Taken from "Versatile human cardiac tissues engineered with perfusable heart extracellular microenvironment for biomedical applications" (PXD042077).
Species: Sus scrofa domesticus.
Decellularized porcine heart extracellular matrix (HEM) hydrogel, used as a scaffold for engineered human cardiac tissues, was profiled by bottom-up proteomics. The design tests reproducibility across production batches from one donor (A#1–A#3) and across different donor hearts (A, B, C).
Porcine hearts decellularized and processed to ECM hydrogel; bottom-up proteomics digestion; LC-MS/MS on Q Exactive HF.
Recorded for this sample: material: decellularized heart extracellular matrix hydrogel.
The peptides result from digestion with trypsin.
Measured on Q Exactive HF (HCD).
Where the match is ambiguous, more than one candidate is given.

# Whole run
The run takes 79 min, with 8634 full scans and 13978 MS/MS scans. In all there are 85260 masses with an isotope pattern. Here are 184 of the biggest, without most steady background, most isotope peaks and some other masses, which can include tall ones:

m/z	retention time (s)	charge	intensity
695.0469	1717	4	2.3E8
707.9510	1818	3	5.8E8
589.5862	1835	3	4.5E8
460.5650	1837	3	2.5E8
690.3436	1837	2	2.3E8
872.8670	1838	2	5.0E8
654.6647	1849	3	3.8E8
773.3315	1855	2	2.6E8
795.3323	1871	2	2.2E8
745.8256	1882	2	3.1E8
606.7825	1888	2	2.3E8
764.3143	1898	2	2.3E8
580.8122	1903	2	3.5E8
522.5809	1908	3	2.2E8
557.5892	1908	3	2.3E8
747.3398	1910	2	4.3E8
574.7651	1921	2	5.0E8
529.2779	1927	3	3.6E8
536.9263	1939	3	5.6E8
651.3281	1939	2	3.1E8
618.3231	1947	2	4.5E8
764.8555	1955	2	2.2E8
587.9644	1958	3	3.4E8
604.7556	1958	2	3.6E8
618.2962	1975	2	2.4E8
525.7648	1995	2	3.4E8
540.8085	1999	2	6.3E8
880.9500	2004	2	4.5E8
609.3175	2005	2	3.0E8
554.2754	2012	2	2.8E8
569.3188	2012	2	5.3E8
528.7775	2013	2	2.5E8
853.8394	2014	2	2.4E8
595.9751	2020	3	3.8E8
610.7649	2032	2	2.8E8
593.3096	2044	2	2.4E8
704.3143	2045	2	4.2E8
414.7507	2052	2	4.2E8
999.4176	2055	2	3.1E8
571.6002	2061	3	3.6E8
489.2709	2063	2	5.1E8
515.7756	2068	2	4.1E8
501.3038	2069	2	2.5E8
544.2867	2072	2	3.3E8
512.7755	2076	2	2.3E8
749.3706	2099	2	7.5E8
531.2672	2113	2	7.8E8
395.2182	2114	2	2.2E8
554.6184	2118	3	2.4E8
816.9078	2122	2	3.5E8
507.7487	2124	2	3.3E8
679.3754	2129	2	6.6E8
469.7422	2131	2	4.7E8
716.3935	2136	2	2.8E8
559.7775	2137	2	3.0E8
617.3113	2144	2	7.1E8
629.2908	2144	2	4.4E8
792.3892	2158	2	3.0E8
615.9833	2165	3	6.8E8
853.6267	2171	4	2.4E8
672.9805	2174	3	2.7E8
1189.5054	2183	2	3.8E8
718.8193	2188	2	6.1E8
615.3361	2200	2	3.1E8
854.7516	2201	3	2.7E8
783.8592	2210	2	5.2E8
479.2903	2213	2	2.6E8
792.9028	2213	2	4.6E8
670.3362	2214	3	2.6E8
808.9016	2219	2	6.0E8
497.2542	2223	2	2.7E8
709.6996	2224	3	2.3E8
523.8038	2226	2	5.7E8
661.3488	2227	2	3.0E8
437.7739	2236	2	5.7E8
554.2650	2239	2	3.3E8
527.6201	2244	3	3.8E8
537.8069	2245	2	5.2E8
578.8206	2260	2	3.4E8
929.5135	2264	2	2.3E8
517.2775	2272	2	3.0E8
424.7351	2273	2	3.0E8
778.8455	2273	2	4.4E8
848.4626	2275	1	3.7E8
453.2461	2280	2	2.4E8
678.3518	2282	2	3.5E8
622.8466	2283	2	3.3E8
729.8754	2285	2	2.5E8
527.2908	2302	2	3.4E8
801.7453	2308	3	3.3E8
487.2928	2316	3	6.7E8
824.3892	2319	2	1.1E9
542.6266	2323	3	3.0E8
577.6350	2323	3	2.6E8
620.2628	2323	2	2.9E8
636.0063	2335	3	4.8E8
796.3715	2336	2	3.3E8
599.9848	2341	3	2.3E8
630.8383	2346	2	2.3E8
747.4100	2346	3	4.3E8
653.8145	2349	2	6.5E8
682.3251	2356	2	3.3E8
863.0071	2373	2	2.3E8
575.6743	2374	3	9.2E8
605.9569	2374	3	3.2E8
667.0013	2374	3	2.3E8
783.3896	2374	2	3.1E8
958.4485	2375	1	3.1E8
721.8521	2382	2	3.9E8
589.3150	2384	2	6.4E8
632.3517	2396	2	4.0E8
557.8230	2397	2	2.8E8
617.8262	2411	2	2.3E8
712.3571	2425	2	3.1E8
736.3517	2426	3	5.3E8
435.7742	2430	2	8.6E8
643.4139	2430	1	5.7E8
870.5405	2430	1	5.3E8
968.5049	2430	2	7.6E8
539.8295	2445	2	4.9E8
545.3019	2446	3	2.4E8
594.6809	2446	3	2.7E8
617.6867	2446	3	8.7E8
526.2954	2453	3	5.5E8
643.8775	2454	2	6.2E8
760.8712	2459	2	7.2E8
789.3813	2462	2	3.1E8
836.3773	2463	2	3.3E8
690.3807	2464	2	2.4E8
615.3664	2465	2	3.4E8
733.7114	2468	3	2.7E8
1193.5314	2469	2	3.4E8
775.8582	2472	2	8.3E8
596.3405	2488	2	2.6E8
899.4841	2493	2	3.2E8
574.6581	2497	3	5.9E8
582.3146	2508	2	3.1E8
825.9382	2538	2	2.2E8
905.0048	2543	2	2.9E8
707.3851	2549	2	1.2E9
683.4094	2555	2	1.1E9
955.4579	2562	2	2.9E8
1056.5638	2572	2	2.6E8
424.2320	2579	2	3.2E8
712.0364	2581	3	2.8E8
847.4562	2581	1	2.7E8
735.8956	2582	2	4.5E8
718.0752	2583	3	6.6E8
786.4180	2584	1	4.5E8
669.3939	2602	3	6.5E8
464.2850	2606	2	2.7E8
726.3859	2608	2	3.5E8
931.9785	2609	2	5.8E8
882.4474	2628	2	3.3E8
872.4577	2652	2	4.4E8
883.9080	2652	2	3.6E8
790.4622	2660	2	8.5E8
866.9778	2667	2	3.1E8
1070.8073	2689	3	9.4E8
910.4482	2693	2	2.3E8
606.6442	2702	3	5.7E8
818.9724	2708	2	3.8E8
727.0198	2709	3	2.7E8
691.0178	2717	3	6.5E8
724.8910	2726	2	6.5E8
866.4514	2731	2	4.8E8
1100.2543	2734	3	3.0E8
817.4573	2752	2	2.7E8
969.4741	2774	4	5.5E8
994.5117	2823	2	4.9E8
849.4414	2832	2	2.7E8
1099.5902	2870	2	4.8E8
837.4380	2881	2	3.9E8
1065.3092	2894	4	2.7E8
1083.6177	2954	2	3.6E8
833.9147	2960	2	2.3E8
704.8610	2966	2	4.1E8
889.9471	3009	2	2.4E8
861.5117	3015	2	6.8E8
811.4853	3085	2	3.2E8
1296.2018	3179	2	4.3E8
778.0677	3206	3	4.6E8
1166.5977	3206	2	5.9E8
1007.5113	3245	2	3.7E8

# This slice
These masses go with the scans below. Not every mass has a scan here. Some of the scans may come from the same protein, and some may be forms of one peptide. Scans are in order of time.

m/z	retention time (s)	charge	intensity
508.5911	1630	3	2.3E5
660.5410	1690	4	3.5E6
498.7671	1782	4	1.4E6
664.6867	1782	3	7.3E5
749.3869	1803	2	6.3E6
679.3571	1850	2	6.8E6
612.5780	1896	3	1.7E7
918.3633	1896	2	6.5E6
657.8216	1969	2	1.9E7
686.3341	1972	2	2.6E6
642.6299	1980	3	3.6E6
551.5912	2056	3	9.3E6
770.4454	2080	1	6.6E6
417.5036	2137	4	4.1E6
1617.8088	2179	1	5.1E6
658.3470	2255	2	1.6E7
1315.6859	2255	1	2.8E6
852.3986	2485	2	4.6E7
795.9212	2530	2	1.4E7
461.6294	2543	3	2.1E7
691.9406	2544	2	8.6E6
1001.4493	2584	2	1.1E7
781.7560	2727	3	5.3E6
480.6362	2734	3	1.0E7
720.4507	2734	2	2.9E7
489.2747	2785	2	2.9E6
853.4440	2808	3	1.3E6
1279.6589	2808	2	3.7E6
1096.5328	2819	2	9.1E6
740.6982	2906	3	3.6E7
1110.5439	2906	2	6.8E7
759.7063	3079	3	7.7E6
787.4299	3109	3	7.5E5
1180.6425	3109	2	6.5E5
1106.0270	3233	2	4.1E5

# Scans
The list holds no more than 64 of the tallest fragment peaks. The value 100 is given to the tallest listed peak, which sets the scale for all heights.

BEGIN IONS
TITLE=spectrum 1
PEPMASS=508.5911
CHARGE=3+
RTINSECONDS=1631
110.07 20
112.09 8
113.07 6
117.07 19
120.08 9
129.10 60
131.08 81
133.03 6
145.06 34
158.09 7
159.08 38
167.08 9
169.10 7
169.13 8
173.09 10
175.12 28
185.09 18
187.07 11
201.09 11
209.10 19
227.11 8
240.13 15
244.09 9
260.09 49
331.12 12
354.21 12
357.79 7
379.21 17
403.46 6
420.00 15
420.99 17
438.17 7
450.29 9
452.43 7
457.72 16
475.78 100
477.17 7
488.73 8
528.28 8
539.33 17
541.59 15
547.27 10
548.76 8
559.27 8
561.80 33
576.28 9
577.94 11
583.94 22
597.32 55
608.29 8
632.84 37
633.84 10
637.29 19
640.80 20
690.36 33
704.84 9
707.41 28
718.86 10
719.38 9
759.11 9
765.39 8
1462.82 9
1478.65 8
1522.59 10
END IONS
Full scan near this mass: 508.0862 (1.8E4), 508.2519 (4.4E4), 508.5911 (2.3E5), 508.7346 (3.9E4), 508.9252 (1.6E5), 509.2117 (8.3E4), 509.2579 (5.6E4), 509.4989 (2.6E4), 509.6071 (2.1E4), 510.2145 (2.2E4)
Ion assignments: y1 175.12, y5 539.33, y7 707.41, y7(2+) 354.21, y9(2+) 475.78, y11(2+) 561.80, y12(2+) 597.32, y13(2+) 632.84, y14(2+) 690.36, y15(2+) 718.86, b2 145.06, b3 260.09, b4 331.12, y1-17 158.09, a2 117.07, internal DA-28 159.08, internal PA 169.10, internal DA 187.07, internal APA 240.13, internal GDA 244.09, imm(R-17) 112.09
Best hit: SGDAAGDSRPAPAPVR, 0.99

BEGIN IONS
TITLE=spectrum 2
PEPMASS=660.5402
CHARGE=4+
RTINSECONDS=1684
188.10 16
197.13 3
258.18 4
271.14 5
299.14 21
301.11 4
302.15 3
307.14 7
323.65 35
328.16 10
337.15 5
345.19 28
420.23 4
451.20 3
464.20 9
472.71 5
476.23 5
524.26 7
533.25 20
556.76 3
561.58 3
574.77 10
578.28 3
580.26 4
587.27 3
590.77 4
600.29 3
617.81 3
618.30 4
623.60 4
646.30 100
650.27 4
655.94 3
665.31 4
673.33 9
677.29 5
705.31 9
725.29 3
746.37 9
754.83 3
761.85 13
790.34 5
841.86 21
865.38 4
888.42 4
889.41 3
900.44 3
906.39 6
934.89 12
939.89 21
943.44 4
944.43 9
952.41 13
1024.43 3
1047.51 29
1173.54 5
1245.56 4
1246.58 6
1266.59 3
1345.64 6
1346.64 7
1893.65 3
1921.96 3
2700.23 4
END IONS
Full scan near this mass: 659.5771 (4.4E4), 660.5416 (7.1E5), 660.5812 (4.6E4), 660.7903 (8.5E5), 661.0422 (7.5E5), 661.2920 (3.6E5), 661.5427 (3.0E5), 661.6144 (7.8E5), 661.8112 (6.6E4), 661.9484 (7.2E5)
Ion assignments: no ion series assigned
Best hit: not identified

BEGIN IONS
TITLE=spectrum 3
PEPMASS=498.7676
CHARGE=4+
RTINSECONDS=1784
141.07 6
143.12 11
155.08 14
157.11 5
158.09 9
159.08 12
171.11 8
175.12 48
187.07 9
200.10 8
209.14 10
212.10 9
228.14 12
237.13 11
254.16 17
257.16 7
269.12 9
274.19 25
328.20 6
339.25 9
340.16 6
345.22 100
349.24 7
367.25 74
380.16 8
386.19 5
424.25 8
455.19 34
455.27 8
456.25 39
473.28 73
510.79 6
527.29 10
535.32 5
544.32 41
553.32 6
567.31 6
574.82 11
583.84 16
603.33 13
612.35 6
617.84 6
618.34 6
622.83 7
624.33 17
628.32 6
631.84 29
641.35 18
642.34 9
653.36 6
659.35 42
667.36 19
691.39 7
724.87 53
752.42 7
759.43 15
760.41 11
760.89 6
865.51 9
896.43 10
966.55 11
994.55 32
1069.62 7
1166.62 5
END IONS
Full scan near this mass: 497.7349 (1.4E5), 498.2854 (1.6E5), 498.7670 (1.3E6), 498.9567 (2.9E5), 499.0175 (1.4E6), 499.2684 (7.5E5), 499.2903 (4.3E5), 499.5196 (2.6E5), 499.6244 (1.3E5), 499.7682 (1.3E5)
Ion assignments: y1 175.12, y2 274.19, y3 345.22, y4 473.28, y5 544.32, y6 659.35, b2 254.16, b3 367.25, b5 624.33, b7 865.51, b8 994.55, b10(2+) 574.82, b11(2+) 603.33, b12(2+) 631.84, b13(2+) 667.36, b14(2+) 724.87, y1-18 157.11, y1-17 158.09, y2-17 257.16, y3-17 328.20, y4-17 456.25, y5-17 527.29, b2-17 237.13, b3-18 349.24, b7-18(2+) 424.25, b12-18(2+) 622.83, a3 339.25, a8 966.55, internal AV-28 143.12, internal PG 155.08, internal AD-28 159.08, internal AV 171.11, internal AD 187.07, internal AQ 200.10, internal PGG 212.10, internal PGGG 269.12, internal PGGGA 340.16, internal PC[+57.0215]K 386.19, internal PGGGAD 455.19
Best hit: RPIPC[+57.0215]KLEPGGGADAQAVR, 0.99

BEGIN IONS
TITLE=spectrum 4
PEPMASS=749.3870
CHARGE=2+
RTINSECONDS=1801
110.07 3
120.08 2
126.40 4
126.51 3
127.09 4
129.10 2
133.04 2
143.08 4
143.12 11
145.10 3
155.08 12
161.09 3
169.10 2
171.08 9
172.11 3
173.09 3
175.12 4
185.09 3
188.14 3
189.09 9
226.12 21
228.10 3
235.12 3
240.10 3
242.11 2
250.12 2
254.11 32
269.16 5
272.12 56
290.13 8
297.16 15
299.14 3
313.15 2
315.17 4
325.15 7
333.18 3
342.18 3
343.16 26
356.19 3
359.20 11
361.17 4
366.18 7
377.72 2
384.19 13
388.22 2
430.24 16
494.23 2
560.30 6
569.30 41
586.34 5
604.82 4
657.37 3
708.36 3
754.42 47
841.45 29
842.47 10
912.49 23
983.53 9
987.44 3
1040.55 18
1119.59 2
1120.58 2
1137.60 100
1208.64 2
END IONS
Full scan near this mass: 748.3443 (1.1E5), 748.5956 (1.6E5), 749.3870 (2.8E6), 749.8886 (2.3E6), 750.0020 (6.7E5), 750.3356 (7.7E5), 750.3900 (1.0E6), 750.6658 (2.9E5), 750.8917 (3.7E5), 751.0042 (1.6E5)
Ion assignments: y1 175.12, y3 359.20, y4 430.24, y7 657.37, y8 754.42, y8(2+) 377.72, y9 841.45, y10 912.49, y11 983.53, y12 1040.55, y13 1137.60, y13(2+) 569.30, y14 1208.64, y14(2+) 604.82, b2 189.09, b3 290.13, b4 361.17, y3-17 342.18, y13-18 1119.59, y13-17 1120.58, y13-18(2+) 560.30, b2-18 171.08, b3-18 272.12, b4-18 343.16, a2 161.09, a4 333.18, internal PG-28 127.09, internal AA 143.08, internal TA-28 145.10, internal PG 155.08, internal AP 169.10, internal TA 173.09, internal SP 185.09, internal APG 226.12, internal APGA 297.16, internal SPAG 313.15, internal PGAAS 384.19
Best hit: STTAPGAASPAGVAPSR, 0.99

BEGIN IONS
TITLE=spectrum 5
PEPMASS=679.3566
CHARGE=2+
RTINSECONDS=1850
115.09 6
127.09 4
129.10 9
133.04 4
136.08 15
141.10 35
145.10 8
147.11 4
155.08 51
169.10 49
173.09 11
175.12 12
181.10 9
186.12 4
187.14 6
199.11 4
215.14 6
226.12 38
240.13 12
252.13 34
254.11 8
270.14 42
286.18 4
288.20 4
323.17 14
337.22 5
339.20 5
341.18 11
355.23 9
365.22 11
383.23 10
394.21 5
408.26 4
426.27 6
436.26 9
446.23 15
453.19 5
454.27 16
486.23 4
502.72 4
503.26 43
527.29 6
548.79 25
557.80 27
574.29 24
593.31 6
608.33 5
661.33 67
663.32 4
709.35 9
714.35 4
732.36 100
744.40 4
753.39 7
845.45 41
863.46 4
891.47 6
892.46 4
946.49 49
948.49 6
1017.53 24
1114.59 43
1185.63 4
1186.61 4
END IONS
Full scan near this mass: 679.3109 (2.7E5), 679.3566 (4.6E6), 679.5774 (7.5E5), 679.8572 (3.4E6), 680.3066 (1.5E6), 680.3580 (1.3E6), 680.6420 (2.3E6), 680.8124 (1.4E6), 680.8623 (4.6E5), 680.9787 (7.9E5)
Ion assignments: y1 175.12, y4 446.23, y5 503.26, y6 574.29, y7 661.33, y8 732.36, y9 845.45, y10 946.49, y11 1017.53, y12 1114.59, y12(2+) 557.80, y13 1185.63, y13(2+) 593.31, b2 173.09, b4 341.18, y5-17 486.23, y8-18 714.35, y12-18(2+) 548.79, b2-18 155.08, b3-18 226.12, b4-18 323.17, b5-18 394.21, b7-18 608.33, a2 145.10, internal AP-28 141.10, internal AP 169.10, internal TL-28 187.14, internal TL 215.14, internal APA 240.13, internal TAP-18 252.13, internal TAP 270.14, internal ATL 286.18, internal PATL 383.23, internal PATLA 454.27
Best hit: ATAPATLASAGPSSR, 0.99

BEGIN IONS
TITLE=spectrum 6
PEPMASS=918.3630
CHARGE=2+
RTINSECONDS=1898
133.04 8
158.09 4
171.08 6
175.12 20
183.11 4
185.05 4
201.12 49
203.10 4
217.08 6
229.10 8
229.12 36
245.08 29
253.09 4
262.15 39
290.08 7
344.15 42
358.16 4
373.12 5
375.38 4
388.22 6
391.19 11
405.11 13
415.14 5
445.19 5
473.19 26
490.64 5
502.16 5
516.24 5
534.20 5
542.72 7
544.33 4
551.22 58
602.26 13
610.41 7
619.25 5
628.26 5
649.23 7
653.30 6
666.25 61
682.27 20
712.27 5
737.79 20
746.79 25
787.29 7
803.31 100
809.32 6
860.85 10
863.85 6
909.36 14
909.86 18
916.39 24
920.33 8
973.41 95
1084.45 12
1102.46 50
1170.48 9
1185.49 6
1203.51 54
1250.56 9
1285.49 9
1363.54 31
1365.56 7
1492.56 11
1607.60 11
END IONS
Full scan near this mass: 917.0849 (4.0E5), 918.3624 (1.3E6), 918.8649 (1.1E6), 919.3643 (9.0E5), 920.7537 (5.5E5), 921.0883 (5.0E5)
Ion assignments: y1 175.12, y2 262.15, y3 391.19, y4 551.22, y5 666.25, y6 803.31, y7 916.39, y8 973.41, y9 1102.46, y10 1203.51, y10(2+) 602.26, y11 1363.54, y11(2+) 682.27, y12 1492.56, y12(2+) 746.79, y13 1607.60, y14(2+) 860.85, b2 229.12, b3 344.15, b4 473.19, b8 920.33, b10 1170.48, b11 1285.49, y1-17 158.09, y4-17 534.20, y5-17 649.23, y9-18 1084.45, y9-18(2+) 542.72, y10-18 1185.49, y12-18(2+) 737.79, a2 201.12, a4 445.19, precursor-18(2+) 909.36, precursor-17(2+) 909.86, internal ES 217.08, internal DE 245.08, internal HD 253.09, internal EC[+57.0215] 290.08, internal DEC[+57.0215] 405.11, imm(C(cam)) 133.04
Best hit: DLDEC[+57.0215]TEGLHDC[+57.0215]ESR, 0.99

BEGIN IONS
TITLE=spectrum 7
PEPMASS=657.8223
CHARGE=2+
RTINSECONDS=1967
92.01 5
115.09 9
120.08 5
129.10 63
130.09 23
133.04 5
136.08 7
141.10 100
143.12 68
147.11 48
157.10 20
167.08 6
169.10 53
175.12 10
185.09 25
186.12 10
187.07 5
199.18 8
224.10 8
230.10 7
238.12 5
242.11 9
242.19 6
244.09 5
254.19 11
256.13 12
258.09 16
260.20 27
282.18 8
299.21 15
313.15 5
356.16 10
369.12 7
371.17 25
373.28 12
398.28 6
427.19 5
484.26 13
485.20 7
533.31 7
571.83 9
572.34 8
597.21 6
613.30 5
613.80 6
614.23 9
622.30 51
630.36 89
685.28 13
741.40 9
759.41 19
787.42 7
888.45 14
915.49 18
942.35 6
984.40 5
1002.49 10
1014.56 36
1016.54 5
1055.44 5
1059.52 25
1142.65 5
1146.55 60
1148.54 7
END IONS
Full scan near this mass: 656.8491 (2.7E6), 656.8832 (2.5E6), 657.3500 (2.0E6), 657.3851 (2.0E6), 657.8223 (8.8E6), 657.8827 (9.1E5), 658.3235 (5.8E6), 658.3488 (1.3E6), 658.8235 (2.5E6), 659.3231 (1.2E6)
Ion assignments: y1 147.11, y2 260.20, y3 373.28, y4 533.31, y5 630.36, y6 759.41, y7 888.45, y8 1002.49, y9 1059.52, y10 1146.55, y11(2+) 622.30, b2 169.10, b3 256.13, b4 313.15, b5 427.19, b7 685.28, b10 1055.44, y1-18 129.10, y1-17 130.09, y2-18 242.19, y6-18 741.40, y11-18(2+) 613.30, b3-18 238.12, a2 141.10, internal PS-28 157.10, internal PS-18 167.08, internal PS 185.09, internal PSG-18 224.10, internal PC[+57.0215]-28 230.10, internal PSG 242.11, internal NE 244.09, internal PC[+57.0215] 258.09, internal PSGN 356.16, internal PC[+57.0215]L 371.17, internal PC[+57.0215]LL 484.26, internal PSGNE 485.20, imm(C(cam)) 133.04, y11-18(2+)+i 613.80
Best hit: APSGNEEPC[+57.0215]LLK, 0.99

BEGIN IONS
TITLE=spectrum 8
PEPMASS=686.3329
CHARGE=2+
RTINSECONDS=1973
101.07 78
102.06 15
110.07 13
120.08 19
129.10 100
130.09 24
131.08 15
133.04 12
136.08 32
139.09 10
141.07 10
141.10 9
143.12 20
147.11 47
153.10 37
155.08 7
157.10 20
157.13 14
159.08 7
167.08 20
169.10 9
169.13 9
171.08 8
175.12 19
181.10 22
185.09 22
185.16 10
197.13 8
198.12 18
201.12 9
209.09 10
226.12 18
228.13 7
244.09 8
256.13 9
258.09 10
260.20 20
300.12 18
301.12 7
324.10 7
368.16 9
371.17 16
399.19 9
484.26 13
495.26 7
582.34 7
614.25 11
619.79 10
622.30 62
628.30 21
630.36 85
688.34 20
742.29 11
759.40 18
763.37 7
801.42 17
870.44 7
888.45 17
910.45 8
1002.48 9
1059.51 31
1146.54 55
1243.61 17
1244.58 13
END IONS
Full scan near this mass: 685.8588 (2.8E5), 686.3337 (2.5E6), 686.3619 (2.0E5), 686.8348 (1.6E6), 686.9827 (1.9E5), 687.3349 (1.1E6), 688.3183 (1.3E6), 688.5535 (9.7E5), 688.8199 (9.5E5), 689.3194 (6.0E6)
Against scan 7, the neutral mass is about 57.02 Da heavier. Recurring here: scan 7's y1, y2, y5, y6, y7, y9, y10 and y11(2+). Shifted by that mass: scan 7's b2 to 226.12, b7 to 742.29.
Ion assignments: y1 147.11, y2 260.20, y5 630.36, y6 759.40, y7 888.45, y9 1059.51, y10 1146.54, y11 1243.61, y11(2+) 622.30, b2 226.12, b7 742.29, y1-18 129.10, y1-17 130.09, y7-18 870.44, a1 101.07, a2 198.12, internal PS-28 157.10, internal PS-18 167.08, internal PS 185.09, internal NE 244.09, internal PC[+57.0215] 258.09, internal GNE 301.12, internal PC[+57.0215]L 371.17, internal PC[+57.0215]LL 484.26, internal PSGNEE 614.25, imm(E) 102.06, imm(C(cam)) 133.04
Best hit: [+57.0215]-APSGNEEPC[+57.0215]LLK, 0.80

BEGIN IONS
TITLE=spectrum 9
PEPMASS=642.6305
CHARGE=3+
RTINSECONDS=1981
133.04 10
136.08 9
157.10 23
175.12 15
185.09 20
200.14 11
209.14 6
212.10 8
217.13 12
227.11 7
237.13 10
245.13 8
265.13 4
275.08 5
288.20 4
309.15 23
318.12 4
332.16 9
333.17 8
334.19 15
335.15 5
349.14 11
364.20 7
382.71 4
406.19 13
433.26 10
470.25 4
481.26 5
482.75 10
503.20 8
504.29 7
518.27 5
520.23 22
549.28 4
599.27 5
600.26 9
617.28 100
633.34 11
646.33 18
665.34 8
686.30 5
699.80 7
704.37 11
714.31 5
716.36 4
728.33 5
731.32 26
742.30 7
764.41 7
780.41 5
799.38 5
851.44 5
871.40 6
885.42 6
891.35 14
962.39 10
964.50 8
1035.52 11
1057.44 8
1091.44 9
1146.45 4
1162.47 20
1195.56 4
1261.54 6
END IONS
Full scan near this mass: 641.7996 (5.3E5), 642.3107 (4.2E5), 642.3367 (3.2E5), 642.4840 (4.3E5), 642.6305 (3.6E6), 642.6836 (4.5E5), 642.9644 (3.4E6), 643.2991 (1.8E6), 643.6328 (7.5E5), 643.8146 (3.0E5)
Ion assignments: y1 175.12, y2 335.15, y3 406.19, y4 520.23, y5 617.28, y5(2+) 309.15, y6 731.32, y7 891.35, y8 962.39, y9 1091.44, y10 1162.47, y11 1261.54, y12(2+) 699.80, y15(2+) 871.40, b2 185.09, b3 332.16, b6 665.34, b6(2+) 333.17, b7 764.41, b7(2+) 382.71, b9(2+) 482.75, b10 1035.52, b10(2+) 518.27, b11 1195.56, y2-17 318.12, y4-17 503.20, y5-17 600.26, y6-17 714.31, a2 157.10, internal VH-28 209.14, internal NP 212.10, internal PF-28 217.13, internal VH 237.13, internal PF 245.13, internal C[+57.0215]N 275.08, internal PVH 334.19, internal PVHV 433.26, internal FPVH 481.26, internal PVHVA 504.29, internal PVHVAE 633.34, imm(C(cam)) 133.04
Best hit: SPFPVHVAEAC[+57.0215]NPNAC[+57.0215]R, 0.99

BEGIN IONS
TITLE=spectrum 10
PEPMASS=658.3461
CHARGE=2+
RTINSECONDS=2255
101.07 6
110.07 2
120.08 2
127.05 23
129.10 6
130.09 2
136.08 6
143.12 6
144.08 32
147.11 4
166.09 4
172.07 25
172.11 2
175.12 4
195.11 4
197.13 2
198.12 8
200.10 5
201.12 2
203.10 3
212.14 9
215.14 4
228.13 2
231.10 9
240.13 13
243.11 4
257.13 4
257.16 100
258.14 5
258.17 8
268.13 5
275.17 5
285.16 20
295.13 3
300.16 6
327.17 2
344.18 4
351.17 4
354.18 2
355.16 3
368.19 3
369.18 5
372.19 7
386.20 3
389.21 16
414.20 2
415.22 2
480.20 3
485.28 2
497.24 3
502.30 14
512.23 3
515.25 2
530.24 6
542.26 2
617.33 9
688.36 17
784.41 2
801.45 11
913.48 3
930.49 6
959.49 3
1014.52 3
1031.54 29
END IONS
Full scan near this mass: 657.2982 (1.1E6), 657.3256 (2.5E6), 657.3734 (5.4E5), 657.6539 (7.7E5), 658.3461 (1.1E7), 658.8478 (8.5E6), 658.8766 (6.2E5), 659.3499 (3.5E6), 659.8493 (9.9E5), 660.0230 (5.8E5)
Ion assignments: y1 147.11, y2 275.17, y3 389.21, y4 502.30, y5 617.33, y6 688.36, y7 801.45, y8 930.49, y9 1031.54, b1 172.07, b2 285.16, b3 386.20, b4 515.25, y1-18 129.10, y1-17 130.09, y2-17 258.14, y3-17 372.19, y4-17 485.28, y7-17 784.41, y9-17 1014.52, b2-17 268.13, b3-18 368.19, b3-17 369.18, b4-18 497.24, a1 144.08, a2 257.16, internal IT-18 197.13, internal TE-28 203.10, internal IT 215.14, internal LN 228.13, internal TE 231.10, internal NQ 243.11, internal IAD 300.16, internal ITE 344.18, internal ADLN 414.20, internal TEIA 415.22, imm(Q) 101.07
Best hit: [+57.0215]-NITEIADLNQK, 0.85

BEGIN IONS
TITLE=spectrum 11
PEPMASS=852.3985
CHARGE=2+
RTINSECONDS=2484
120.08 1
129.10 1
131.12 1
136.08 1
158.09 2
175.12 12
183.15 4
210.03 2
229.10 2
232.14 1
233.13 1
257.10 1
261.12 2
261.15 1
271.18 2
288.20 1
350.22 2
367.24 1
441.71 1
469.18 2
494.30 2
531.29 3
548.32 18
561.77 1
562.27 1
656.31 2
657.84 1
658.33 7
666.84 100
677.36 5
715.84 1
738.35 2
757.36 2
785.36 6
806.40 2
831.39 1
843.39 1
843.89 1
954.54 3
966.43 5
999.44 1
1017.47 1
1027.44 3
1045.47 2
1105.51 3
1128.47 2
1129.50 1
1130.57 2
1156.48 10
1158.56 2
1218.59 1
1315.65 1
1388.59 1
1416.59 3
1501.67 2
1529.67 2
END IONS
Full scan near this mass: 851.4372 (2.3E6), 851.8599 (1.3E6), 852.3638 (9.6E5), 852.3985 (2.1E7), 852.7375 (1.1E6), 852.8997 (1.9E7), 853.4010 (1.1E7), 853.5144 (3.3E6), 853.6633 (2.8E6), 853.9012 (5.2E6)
Ion assignments: no ion series assigned
Best hit: no confident match

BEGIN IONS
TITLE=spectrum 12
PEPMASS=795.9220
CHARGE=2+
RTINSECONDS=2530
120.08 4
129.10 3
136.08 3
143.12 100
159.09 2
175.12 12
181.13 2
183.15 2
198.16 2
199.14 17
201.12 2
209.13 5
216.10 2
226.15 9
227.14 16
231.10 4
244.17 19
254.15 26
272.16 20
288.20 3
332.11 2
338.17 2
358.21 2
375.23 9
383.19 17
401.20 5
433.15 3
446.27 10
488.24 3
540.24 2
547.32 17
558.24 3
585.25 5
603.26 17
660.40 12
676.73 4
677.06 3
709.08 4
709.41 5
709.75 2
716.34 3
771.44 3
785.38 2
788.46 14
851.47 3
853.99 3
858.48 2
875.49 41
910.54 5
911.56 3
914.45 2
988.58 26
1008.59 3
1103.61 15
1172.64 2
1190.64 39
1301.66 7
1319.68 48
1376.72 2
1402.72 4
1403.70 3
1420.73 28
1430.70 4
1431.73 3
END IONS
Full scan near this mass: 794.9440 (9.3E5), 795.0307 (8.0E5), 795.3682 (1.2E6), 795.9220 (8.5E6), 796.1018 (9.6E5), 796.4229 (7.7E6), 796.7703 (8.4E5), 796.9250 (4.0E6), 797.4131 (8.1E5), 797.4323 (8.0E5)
Ion assignments: y1 175.12, y2 288.20, y3 375.23, y4 446.27, y5 547.32, y6 660.40, y7 788.46, y8 875.49, y9 988.58, y10 1103.61, y11 1190.64, y12 1319.68, y13 1420.73, b2 272.16, b3 401.20, b4 488.24, b5 603.26, b6 716.34, y3-17 358.21, y7-17 771.44, y12-18 1301.66, y13-18 1402.72, y13-17 1403.70, b2-18 254.15, b3-18 383.19, b5-18 585.25, a1 143.12, a2 244.17, internal LS 201.12, internal SQ 216.10, internal TE 231.10, internal TESD 433.15
Best hit: [+57.0215]-ITESDLSQLTASIR, 0.75

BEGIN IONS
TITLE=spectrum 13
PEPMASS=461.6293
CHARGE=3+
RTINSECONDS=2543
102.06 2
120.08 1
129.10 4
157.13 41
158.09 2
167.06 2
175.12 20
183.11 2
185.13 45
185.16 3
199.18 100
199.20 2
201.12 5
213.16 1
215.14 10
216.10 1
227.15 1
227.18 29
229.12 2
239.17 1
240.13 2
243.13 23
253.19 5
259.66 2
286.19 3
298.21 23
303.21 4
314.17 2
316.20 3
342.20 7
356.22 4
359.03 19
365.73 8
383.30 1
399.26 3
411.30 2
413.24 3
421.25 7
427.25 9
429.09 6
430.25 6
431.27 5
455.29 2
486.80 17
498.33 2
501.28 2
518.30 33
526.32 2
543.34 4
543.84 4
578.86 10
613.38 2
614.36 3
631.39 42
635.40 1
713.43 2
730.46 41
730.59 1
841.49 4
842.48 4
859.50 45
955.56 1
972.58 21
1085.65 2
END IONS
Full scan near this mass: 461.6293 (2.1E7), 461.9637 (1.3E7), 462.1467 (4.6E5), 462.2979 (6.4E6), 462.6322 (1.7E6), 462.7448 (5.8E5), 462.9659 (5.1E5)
Ion assignments: y1 175.12, y2 303.21, y3 431.27, y4 518.30, y4(2+) 259.66, y5 631.39, y5(2+) 316.20, y6 730.46, y6(2+) 365.73, y7 859.50, y7(2+) 430.25, y8 972.58, y8(2+) 486.80, y9(2+) 543.34, y10(2+) 578.86, y11(2+) 635.40, b2 227.18, b3 298.21, b4 411.30, y1-17 158.09, y2-17 286.19, y4-17 501.28, y5-18 613.38, y5-17 614.36, y6-17 713.43, y7-18 841.49, y7-18(2+) 421.25, y8-17 955.56, a2 199.18, a4 383.30, internal IA-28 157.13, internal LS-18 183.11, internal IA 185.13, internal VL-28 185.16, internal LS 201.12, internal VL 213.16, internal LE-28 215.14, internal SQ 216.10, internal EV 229.12, internal LE 243.13, internal LEV 342.20, internal LLE 356.22, internal ALLE 427.25, internal LLEV 455.29, imm(E) 102.06, y9(2+)+i 543.84, y7-18+i 842.48
Best hit: LIALLEVLSQKR, 0.99

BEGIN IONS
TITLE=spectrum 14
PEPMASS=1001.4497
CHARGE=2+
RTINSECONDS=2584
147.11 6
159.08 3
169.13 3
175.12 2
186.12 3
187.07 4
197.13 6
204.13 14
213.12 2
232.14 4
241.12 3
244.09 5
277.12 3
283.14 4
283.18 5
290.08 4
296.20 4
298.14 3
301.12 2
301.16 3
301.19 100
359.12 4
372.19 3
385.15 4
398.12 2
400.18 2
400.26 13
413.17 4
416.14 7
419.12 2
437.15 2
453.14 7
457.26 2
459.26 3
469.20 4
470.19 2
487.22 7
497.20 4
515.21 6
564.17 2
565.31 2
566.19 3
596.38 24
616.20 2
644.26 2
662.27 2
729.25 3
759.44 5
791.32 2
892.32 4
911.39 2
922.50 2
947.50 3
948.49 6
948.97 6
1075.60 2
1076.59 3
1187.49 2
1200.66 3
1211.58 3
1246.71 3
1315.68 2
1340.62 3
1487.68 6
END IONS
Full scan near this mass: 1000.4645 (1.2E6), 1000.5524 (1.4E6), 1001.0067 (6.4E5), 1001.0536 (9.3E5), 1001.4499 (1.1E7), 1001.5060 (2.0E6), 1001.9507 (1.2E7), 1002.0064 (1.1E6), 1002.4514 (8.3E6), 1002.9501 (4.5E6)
Ion assignments: y1 147.11, y2 204.13, y3 301.19, y4 400.26, y6 596.38, y7 759.44, y8 922.50, y10 1211.58, y11 1340.62, y12 1487.68, b2 187.07, b3 244.09, b4 359.12, b5 416.14, b6 515.21, b7 662.27, b8 791.32, y2-18 186.12, y3-18 283.18, b6-18 497.20, b7-18 644.26, a2 159.08, a6 487.22, internal PV-28 169.13, internal PV 197.13, internal FE 277.12, internal EC[+57.0215] 290.08, internal PVV 296.20, internal EC[+57.0215]E 419.12, internal FEC[+57.0215] 437.15, internal C[+57.0215]EY 453.14, internal YPVV 459.26, internal FEC[+57.0215]E 566.19
Best hit: DAGDGVFEC[+57.0215]EYYPVVPGK, 0.99

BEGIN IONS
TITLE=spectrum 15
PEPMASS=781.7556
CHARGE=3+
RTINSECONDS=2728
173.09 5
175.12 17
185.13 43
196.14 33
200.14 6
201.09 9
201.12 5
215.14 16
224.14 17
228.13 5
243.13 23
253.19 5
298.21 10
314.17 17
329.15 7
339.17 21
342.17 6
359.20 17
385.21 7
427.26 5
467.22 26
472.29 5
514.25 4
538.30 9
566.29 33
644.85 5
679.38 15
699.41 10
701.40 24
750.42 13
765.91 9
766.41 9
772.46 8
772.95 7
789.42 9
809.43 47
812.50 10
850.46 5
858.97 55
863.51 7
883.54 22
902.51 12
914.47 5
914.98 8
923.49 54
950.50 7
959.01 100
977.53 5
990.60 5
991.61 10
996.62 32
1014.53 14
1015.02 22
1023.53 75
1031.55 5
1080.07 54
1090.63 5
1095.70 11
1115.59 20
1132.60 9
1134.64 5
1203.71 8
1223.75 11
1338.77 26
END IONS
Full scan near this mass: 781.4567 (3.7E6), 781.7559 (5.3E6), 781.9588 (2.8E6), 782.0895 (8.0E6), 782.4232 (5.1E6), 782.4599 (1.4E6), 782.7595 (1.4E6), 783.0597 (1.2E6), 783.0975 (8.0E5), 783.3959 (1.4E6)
Ion assignments: y1 175.12, y7 789.42, y8 902.51, y9 1031.55, y10 1132.60, y11(2+) 644.85, y12(2+) 701.40, y13(2+) 765.91, y14(2+) 809.43, y15(2+) 858.97, y16(2+) 923.49, y17(2+) 959.01, y18(2+) 1023.53, y19(2+) 1080.07, y20(2+) 1115.59, b2 185.13, b3 298.21, b4 427.26, y9-17 1014.53, y15-17(2+) 850.46, y17-17(2+) 950.50, internal TA 173.09, internal NL-28 200.14, internal EA 201.09, internal LS 201.12, internal LE-28 215.14, internal NL 228.13, internal LE 243.13, internal ALE 314.17, internal ALEA 385.21, y13(2+)+i 766.41
Best hit: LALEAEVSELRTELSNLQTAR, 0.99

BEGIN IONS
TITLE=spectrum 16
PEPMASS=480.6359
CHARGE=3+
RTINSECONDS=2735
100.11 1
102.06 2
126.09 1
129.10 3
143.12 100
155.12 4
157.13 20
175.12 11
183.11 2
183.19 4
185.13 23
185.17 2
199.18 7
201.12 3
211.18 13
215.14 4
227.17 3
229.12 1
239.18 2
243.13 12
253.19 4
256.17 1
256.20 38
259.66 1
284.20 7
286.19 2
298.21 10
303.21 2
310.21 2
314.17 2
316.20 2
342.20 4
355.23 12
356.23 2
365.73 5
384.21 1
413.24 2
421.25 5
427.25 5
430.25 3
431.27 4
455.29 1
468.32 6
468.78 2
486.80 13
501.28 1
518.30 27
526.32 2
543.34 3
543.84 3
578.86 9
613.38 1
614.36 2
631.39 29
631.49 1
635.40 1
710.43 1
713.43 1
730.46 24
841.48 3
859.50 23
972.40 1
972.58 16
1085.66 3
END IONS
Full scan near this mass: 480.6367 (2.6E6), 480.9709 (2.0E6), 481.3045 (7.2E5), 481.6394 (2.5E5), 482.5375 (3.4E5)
Against scan 13, the neutral mass is about 57.02 Da heavier. Shared peaks include that scan's y6(2+), y7, y7(2+), y8, y8(2+), y9(2+), y10(2+) and y11(2+). Moved by the same mass: that scan's b2 to 284.20, b3 to 355.23, b4 to 468.32.
Ion assignments: y1 175.12, y2 303.21, y3 431.27, y4 518.30, y4(2+) 259.66, y5 631.39, y5(2+) 316.20, y6 730.46, y6(2+) 365.73, y7 859.50, y7(2+) 430.25, y8 972.58, y8(2+) 486.80, y9 1085.66, y9(2+) 543.34, y10(2+) 578.86, y11(2+) 635.40, b2 284.20, b3 355.23, b4 468.32, y2-17 286.19, y4-17 501.28, y5-18 613.38, y5-17 614.36, y6-17 713.43, y7-18 841.48, y7-18(2+) 421.25, a1 143.12, a2 256.20, internal IA-28 157.13, internal LS-18 183.11, internal IA 185.13, internal LL-28 199.18, internal LS 201.12, internal LE-28 215.14, internal LL 227.17, internal EV 229.12, internal LE 243.13, internal IAL 298.21, internal LEV 342.20, internal ALLE 427.25, internal LLEV 455.29, imm(E) 102.06
Best hit: [+57.0215]-LIALLEVLSQKR, 0.90

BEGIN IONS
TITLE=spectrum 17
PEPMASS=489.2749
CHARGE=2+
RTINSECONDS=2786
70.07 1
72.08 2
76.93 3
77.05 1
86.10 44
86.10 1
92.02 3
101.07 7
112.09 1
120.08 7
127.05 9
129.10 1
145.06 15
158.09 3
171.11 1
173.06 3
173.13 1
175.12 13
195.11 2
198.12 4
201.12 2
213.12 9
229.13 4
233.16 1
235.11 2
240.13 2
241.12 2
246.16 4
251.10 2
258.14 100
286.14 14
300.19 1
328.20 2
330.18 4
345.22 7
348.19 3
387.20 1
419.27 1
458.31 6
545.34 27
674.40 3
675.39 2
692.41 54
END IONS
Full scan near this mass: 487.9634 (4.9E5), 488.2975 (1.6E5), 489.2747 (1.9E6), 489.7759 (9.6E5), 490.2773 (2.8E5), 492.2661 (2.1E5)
Ion assignments: y1 175.12, y2 246.16, y3 345.22, y4 458.31, y5 545.34, y6 692.41, b1 173.06, b2 286.14, y1-17 158.09, y2-17 229.13, y3-17 328.20, y6-18 674.40, a1 145.06, a2 258.14, internal VA 171.11, internal SL-28 173.13, internal SL 201.12, internal FS 235.11, internal SLV 300.19, internal LFS-18 330.18, internal LFS 348.19, imm(V) 72.08, imm(L/I) 86.10, imm(R-17) 112.09, imm(F) 120.08
Best hit: [+57.0215]-DLFSLVAR, 0.85

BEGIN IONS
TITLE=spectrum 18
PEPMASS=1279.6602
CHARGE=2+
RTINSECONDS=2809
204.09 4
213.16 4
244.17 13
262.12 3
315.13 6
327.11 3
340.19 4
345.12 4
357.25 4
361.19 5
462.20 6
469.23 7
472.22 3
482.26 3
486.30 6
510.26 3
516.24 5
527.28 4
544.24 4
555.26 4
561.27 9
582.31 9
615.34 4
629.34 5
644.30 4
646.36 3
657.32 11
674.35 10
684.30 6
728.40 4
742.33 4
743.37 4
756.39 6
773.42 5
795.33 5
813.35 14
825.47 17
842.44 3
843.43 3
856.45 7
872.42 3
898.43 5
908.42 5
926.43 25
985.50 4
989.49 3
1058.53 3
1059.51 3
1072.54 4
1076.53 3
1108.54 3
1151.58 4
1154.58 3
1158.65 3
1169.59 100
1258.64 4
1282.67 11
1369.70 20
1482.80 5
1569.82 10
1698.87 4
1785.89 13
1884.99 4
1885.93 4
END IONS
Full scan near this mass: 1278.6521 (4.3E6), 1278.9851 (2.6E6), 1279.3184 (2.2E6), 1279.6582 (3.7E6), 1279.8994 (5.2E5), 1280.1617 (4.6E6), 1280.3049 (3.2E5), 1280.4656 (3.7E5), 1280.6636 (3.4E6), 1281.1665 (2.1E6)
Ion assignments: y2 244.17, y3 357.25, y4 486.30, y5 615.34, y7 825.47, y8 985.50, y9 1072.54, y10 1169.59, y11 1282.67, y12 1369.70, y13 1482.80, y14 1569.82, y15 1698.87, y16 1785.89, y17 1884.99, b2 213.16, b5 527.28, b6 674.35, b7 773.42, b9 989.49, b10 1076.53, y10-18 1151.58, b5-17 510.26, b6-17 657.32, b7-17 756.39, b8-18 842.44, b8-17 843.43, b10-18 1058.53, b10-17 1059.51, b12-18 1258.64, a6 646.36, internal NF 262.12, internal AEN 315.13, internal PSC[+57.0215]-18 327.11, internal PLE 340.19, internal PSC[+57.0215] 345.12, internal NFV 361.19, internal AENF 462.20, internal PLEE 469.23, internal PSC[+57.0215]PL 555.26, internal PLEEL 582.31, internal PSC[+57.0215]PLE 684.30
Best hit: LVAENFVSESLSIPSC[+57.0215]PLEELPK, 0.99

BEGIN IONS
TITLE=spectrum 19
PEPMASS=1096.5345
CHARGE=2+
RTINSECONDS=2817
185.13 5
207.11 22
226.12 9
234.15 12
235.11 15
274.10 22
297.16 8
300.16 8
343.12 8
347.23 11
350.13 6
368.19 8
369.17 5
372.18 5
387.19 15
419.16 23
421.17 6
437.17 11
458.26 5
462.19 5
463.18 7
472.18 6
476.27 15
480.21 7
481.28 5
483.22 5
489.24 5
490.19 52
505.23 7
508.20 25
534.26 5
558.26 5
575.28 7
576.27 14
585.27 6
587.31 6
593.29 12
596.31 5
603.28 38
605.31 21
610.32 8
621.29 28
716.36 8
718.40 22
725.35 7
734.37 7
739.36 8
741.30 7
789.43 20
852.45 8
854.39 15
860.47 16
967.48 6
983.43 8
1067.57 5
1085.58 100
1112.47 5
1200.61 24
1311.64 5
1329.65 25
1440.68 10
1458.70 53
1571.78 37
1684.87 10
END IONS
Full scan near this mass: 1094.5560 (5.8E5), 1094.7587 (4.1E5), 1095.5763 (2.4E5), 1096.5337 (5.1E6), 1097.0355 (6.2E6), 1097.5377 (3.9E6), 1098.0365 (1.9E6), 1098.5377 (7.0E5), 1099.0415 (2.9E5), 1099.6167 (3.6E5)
Ion assignments: y2 234.15, y3 347.23, y4 476.27, y5 605.31, y6 718.40, y7 789.43, y8 860.47, y10 1085.58, y11 1200.61, y12 1329.65, y13 1458.70, y14 1571.78, y15 1684.87, b2 235.11, b4 437.17, b5 508.20, b6 621.29, b7 734.37, y4-18 458.26, y5-18 587.31, y10-18 1067.57, y12-18 1311.64, y13-18 1440.68, b4-18 419.16, b5-18 490.19, b6-18 603.28, b7-18 716.36, a2 207.11, a5 480.21, a6 593.29, internal AL 185.13, internal PQ 226.12, internal SDA 274.10, internal PQA 297.16, internal DAL 300.16, internal FSD 350.13, internal PQAA 368.19, internal IEE 372.18, internal SDAL 387.19, internal FSDA 421.17, internal PQAAL 481.28, internal PQAALE 610.32
Best hit: SFSDALIEEDPQAALEELSK, 0.98

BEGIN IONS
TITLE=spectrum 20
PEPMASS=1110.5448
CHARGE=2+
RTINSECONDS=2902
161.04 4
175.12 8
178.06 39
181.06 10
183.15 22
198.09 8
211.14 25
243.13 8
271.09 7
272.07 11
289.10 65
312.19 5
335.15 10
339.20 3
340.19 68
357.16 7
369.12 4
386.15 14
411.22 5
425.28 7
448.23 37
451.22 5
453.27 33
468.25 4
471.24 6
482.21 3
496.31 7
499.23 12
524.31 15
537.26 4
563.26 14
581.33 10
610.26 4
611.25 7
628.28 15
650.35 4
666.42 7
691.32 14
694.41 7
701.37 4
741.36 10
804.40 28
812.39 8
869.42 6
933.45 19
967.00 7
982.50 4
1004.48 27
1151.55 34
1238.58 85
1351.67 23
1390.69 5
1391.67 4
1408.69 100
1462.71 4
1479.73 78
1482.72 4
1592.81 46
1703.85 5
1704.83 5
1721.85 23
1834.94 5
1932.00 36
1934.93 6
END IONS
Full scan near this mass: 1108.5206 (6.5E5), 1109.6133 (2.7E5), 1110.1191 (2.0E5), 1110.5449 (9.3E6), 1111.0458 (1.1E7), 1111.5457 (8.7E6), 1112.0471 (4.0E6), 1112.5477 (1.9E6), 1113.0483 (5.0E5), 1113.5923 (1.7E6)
Ion assignments: y1 175.12, y2 335.15, y3 448.23, y4 563.26, y5 691.32, y6 804.40, y7 933.45, y8 1004.48, y9 1151.55, y10 1238.58, y11 1351.67, y12 1408.69, y13 1479.73, y14 1592.81, y15 1721.85, y16 1834.94, y17 1932.00, b2 289.10, b3 386.15, b4 499.23, b5 628.28, b6 741.36, b7 812.39, b8 869.42, b9 982.50, y12-18 1390.69, y12-17 1391.67, y13-17 1462.71, y15-18 1703.85, y15-17 1704.83, b2-18 271.09, b2-17 272.07, b3-17 369.12, b4-17 482.21, b5-18 610.26, b5-17 611.25, a4 471.24, internal PL-28 183.15, internal PL 211.14, internal LE 243.13, internal QPL 339.20, internal PLE 340.19, internal PLEL 453.27, internal QPLE 468.25, internal PLELA 524.31, internal PLELAG 581.33
Best hit: C[+57.0215]QPLELAGLSFAELQDLC[+57.0215]R, 0.99

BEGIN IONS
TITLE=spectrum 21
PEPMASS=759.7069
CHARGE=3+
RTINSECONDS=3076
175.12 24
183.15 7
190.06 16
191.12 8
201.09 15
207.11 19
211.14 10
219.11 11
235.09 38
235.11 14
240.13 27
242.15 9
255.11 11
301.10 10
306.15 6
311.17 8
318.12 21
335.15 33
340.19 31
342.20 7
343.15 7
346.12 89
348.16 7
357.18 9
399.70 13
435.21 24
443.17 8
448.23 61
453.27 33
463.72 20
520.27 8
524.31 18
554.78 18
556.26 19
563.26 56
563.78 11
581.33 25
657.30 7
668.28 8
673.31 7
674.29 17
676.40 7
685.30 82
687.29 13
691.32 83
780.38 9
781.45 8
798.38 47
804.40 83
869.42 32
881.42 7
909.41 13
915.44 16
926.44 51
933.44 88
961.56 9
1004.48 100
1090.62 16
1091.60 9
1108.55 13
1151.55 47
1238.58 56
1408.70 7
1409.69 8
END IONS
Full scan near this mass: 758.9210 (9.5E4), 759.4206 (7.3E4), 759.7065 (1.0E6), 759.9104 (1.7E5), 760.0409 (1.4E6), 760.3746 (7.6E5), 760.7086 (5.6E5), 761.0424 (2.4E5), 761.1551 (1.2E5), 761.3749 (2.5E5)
Ion assignments: y1 175.12, y2 335.15, y3 448.23, y4 563.26, y5 691.32, y6 804.40, y7 933.44, y8 1004.48, y9 1151.55, y10 1238.58, b2 346.12, b3 443.17, b4 556.26, b5 685.30, b6 798.38, b7 869.42, b8 926.44, y5-18 673.31, y5-17 674.29, y7-18 915.44, b5-17 668.28, b6-18 780.38, b8-17 909.41, b10-18 1108.55, a1 190.06, a2 318.12, a5 657.30, internal PL-28 183.15, internal FA-28 191.12, internal AE 201.09, internal SF-28 207.11, internal PL 211.14, internal FA 219.11, internal SF 235.11, internal LQ 242.15, internal SFA 306.15, internal PLE 340.19, internal FAE 348.16, internal LQD 357.18, internal PLEL 453.27, internal PLELA 524.31, internal PLELAG 581.33
Best hit: [+57.0215]-C[+57.0215]QPLELAGLSFAELQDLC[+57.0215]R, 0.25

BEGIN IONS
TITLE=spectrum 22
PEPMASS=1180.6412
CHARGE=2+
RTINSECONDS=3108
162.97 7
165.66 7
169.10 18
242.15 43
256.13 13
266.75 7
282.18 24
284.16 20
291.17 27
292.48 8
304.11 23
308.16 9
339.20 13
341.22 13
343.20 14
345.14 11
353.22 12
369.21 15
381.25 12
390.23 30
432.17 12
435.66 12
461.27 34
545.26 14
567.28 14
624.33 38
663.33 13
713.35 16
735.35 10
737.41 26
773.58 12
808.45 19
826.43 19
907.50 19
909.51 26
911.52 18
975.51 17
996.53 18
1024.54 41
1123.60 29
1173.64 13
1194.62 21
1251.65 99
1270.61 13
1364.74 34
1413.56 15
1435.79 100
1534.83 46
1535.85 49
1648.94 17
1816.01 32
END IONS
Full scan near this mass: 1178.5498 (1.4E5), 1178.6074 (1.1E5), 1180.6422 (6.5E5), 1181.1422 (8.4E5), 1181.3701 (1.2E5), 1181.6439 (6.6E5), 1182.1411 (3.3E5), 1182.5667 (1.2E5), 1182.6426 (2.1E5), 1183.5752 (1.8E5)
Ion assignments: y3 291.17, y4 390.23, y5 461.27, y6 624.33, y7 737.41, y8 808.45, y9 909.51, y10 1024.54, y11 1123.60, y12 1194.62, y13 1251.65, y14 1364.74, y15 1435.79, y16 1534.83, y19 1816.01, b2 242.15, b3 343.20, b5 545.26, b7 713.35, b8 826.43, b10 996.53, b9-18 907.50, internal PA 169.10, internal SPA 256.13, internal PAL 282.18, internal TDS 304.11, internal VALG 341.22, internal QTD 345.14, internal SPAL 369.21, internal PALV 381.25, internal QTDS 432.17
Best hit: LQTDSPALVALGAVDTALYAVGSK, 0.99

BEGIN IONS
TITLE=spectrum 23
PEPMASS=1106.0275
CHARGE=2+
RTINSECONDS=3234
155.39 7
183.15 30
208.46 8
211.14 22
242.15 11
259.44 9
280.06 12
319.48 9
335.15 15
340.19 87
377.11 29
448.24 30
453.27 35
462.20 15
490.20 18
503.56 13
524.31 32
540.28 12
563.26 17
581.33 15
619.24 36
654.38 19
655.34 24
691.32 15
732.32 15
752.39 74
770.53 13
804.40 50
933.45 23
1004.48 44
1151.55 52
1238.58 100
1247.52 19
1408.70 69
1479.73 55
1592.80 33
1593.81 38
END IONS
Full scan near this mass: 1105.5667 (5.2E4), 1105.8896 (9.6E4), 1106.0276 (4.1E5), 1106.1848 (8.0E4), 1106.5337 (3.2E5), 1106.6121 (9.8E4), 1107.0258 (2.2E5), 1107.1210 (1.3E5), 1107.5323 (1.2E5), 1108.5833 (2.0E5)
Compared with scan 20, the neutral mass is about 9.03 Da lighter. The peaks in common include scan 20's y6, y7, y8, y9, y10, y12, y13 and y14. Shifted by that mass: scan 20's b2 to 280.06, b3 to 377.11, b4 to 490.20, b5 to 619.24, b6 to 732.32.
Ion assignments: y2 335.15, y3 448.24, y4 563.26, y5 691.32, y6 804.40, y7 933.45, y8 1004.48, y9 1151.55, y10 1238.58, y12 1408.70, y13 1479.73, y14 1592.80, b2 280.06, b3 377.11, b4 490.20, b5 619.24, b6 732.32, a4 462.20, internal PL-28 183.15, internal PL 211.14, internal LQ 242.15, internal PLE 340.19, internal PLEL 453.27, internal PLELA 524.31, internal PLELAG 581.33, y14+i 1593.81
Best hit: C[+47.9847]QPLELAGLSFAELQDLC[+57.0215]R, 0.85

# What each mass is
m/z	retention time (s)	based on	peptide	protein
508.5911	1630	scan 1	SGDAAGDSRPAPAPVR	TNNI3
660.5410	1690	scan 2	not assigned	-
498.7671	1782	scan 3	RPIPC[+57.0215]KLEPGGGADAQAVR	Filamin-C isoform b (A0A480U5F8)
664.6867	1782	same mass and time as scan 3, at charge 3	RPIPC[+57.0215]KLEPGGGADAQAVR	Filamin-C isoform b (A0A480U5F8)
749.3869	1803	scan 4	STTAPGAASPAGVAPSR	Microtubule-associated protein (A0A480TI18)
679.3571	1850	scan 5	ATAPATLASAGPSSR	Microtubule-associated protein (A0A480TI18)
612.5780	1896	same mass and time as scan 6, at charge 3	DLDEC[+57.0215]TEGLHDC[+57.0215]ESR	a variant or close relative of Fibrillin-2 (A0A8D1FUD7)
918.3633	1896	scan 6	DLDEC[+57.0215]TEGLHDC[+57.0215]ESR	a variant or close relative of Fibrillin-2 (A0A8D1FUD7)
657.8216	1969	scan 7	APSGNEEPC[+57.0215]LLK	Filamin-C isoform b (A0A480U5F8)
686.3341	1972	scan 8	[+57.0215]-APSGNEEPC[+57.0215]LLK (uncertain)	Filamin-C isoform b (A0A480U5F8), if the peptide is right
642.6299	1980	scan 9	SPFPVHVAEAC[+57.0215]NPNAC[+57.0215]R	Filamin-C isoform b (A0A480U5F8)
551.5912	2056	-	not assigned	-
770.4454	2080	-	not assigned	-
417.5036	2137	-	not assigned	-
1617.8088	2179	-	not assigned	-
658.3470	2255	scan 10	[+57.0215]-NITEIADLNQK	TNNI3
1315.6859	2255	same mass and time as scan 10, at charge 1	[+57.0215]-NITEIADLNQK	TNNI3
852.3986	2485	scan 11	not assigned	-
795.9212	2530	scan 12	[+57.0215]-ITESDLSQLTASIR (uncertain)	Filamin-C isoform b (A0A480U5F8), if the peptide is right
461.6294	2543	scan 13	LIALLEVLSQKR	Filamin-C isoform b (A0A480U5F8)
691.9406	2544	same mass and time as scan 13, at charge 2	LIALLEVLSQKR	Filamin-C isoform b (A0A480U5F8)
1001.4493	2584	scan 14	DAGDGVFEC[+57.0215]EYYPVVPGK	Filamin-C isoform b (A0A480U5F8)
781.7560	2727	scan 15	LALEAEVSELRTELSNLQTAR	Myosin-14 isoform 2 (A0A480HXW9)
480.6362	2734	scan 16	[+57.0215]-LIALLEVLSQKR	Filamin-C isoform b (A0A480U5F8)
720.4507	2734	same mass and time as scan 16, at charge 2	[+57.0215]-LIALLEVLSQKR	Filamin-C isoform b (A0A480U5F8)
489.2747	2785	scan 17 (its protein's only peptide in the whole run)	[+57.0215]-DLFSLVAR	SERPINF2 (rests on one peptide)
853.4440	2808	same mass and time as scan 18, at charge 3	LVAENFVSESLSIPSC[+57.0215]PLEELPK	Microtubule-associated protein (A0A480TI18)
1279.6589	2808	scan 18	LVAENFVSESLSIPSC[+57.0215]PLEELPK	Microtubule-associated protein (A0A480TI18)
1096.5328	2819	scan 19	SFSDALIEEDPQAALEELSK	SUGT1
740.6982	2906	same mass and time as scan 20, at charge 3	C[+57.0215]QPLELAGLSFAELQDLC[+57.0215]R	TNNI3
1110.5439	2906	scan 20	C[+57.0215]QPLELAGLSFAELQDLC[+57.0215]R	TNNI3
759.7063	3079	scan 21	[+57.0215]-C[+57.0215]QPLELAGLSFAELQDLC[+57.0215]R (only a guess)	TNNI3, if the peptide is right
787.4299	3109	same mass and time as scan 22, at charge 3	LQTDSPALVALGAVDTALYAVGSK	C4a anaphylatoxin (A0A8D1JAI8)
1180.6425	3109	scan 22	LQTDSPALVALGAVDTALYAVGSK	C4a anaphylatoxin (A0A8D1JAI8)
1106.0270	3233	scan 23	C[+47.9847]QPLELAGLSFAELQDLC[+57.0215]R	TNNI3

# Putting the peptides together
- Scans 1, 10, 20 and 23: 3 peptides of Troponin I, cardiac muscle (TNNI3, A0A8D1N9E9). These scans cover residues 73-88, 143-161 and 184-194 of its 273 residues. Scan 21 may belong here too.
- Scans 3, 7, 9, 13, 14 and 16: 5 peptides of Filamin-C isoform b (A0A480U5F8). These scans cover residues 71-82, 463-479, 528-545, 1010-1028 and 1951-1962 of its 2693 residues. Scans 8 and 12 may belong here too.
- Scans 4, 5 and 18: 3 peptides of Microtubule-associated protein (A0A480TI18). These scans cover residues 803-825, 1895-1909 and 1957-1973 of its 2298 residues.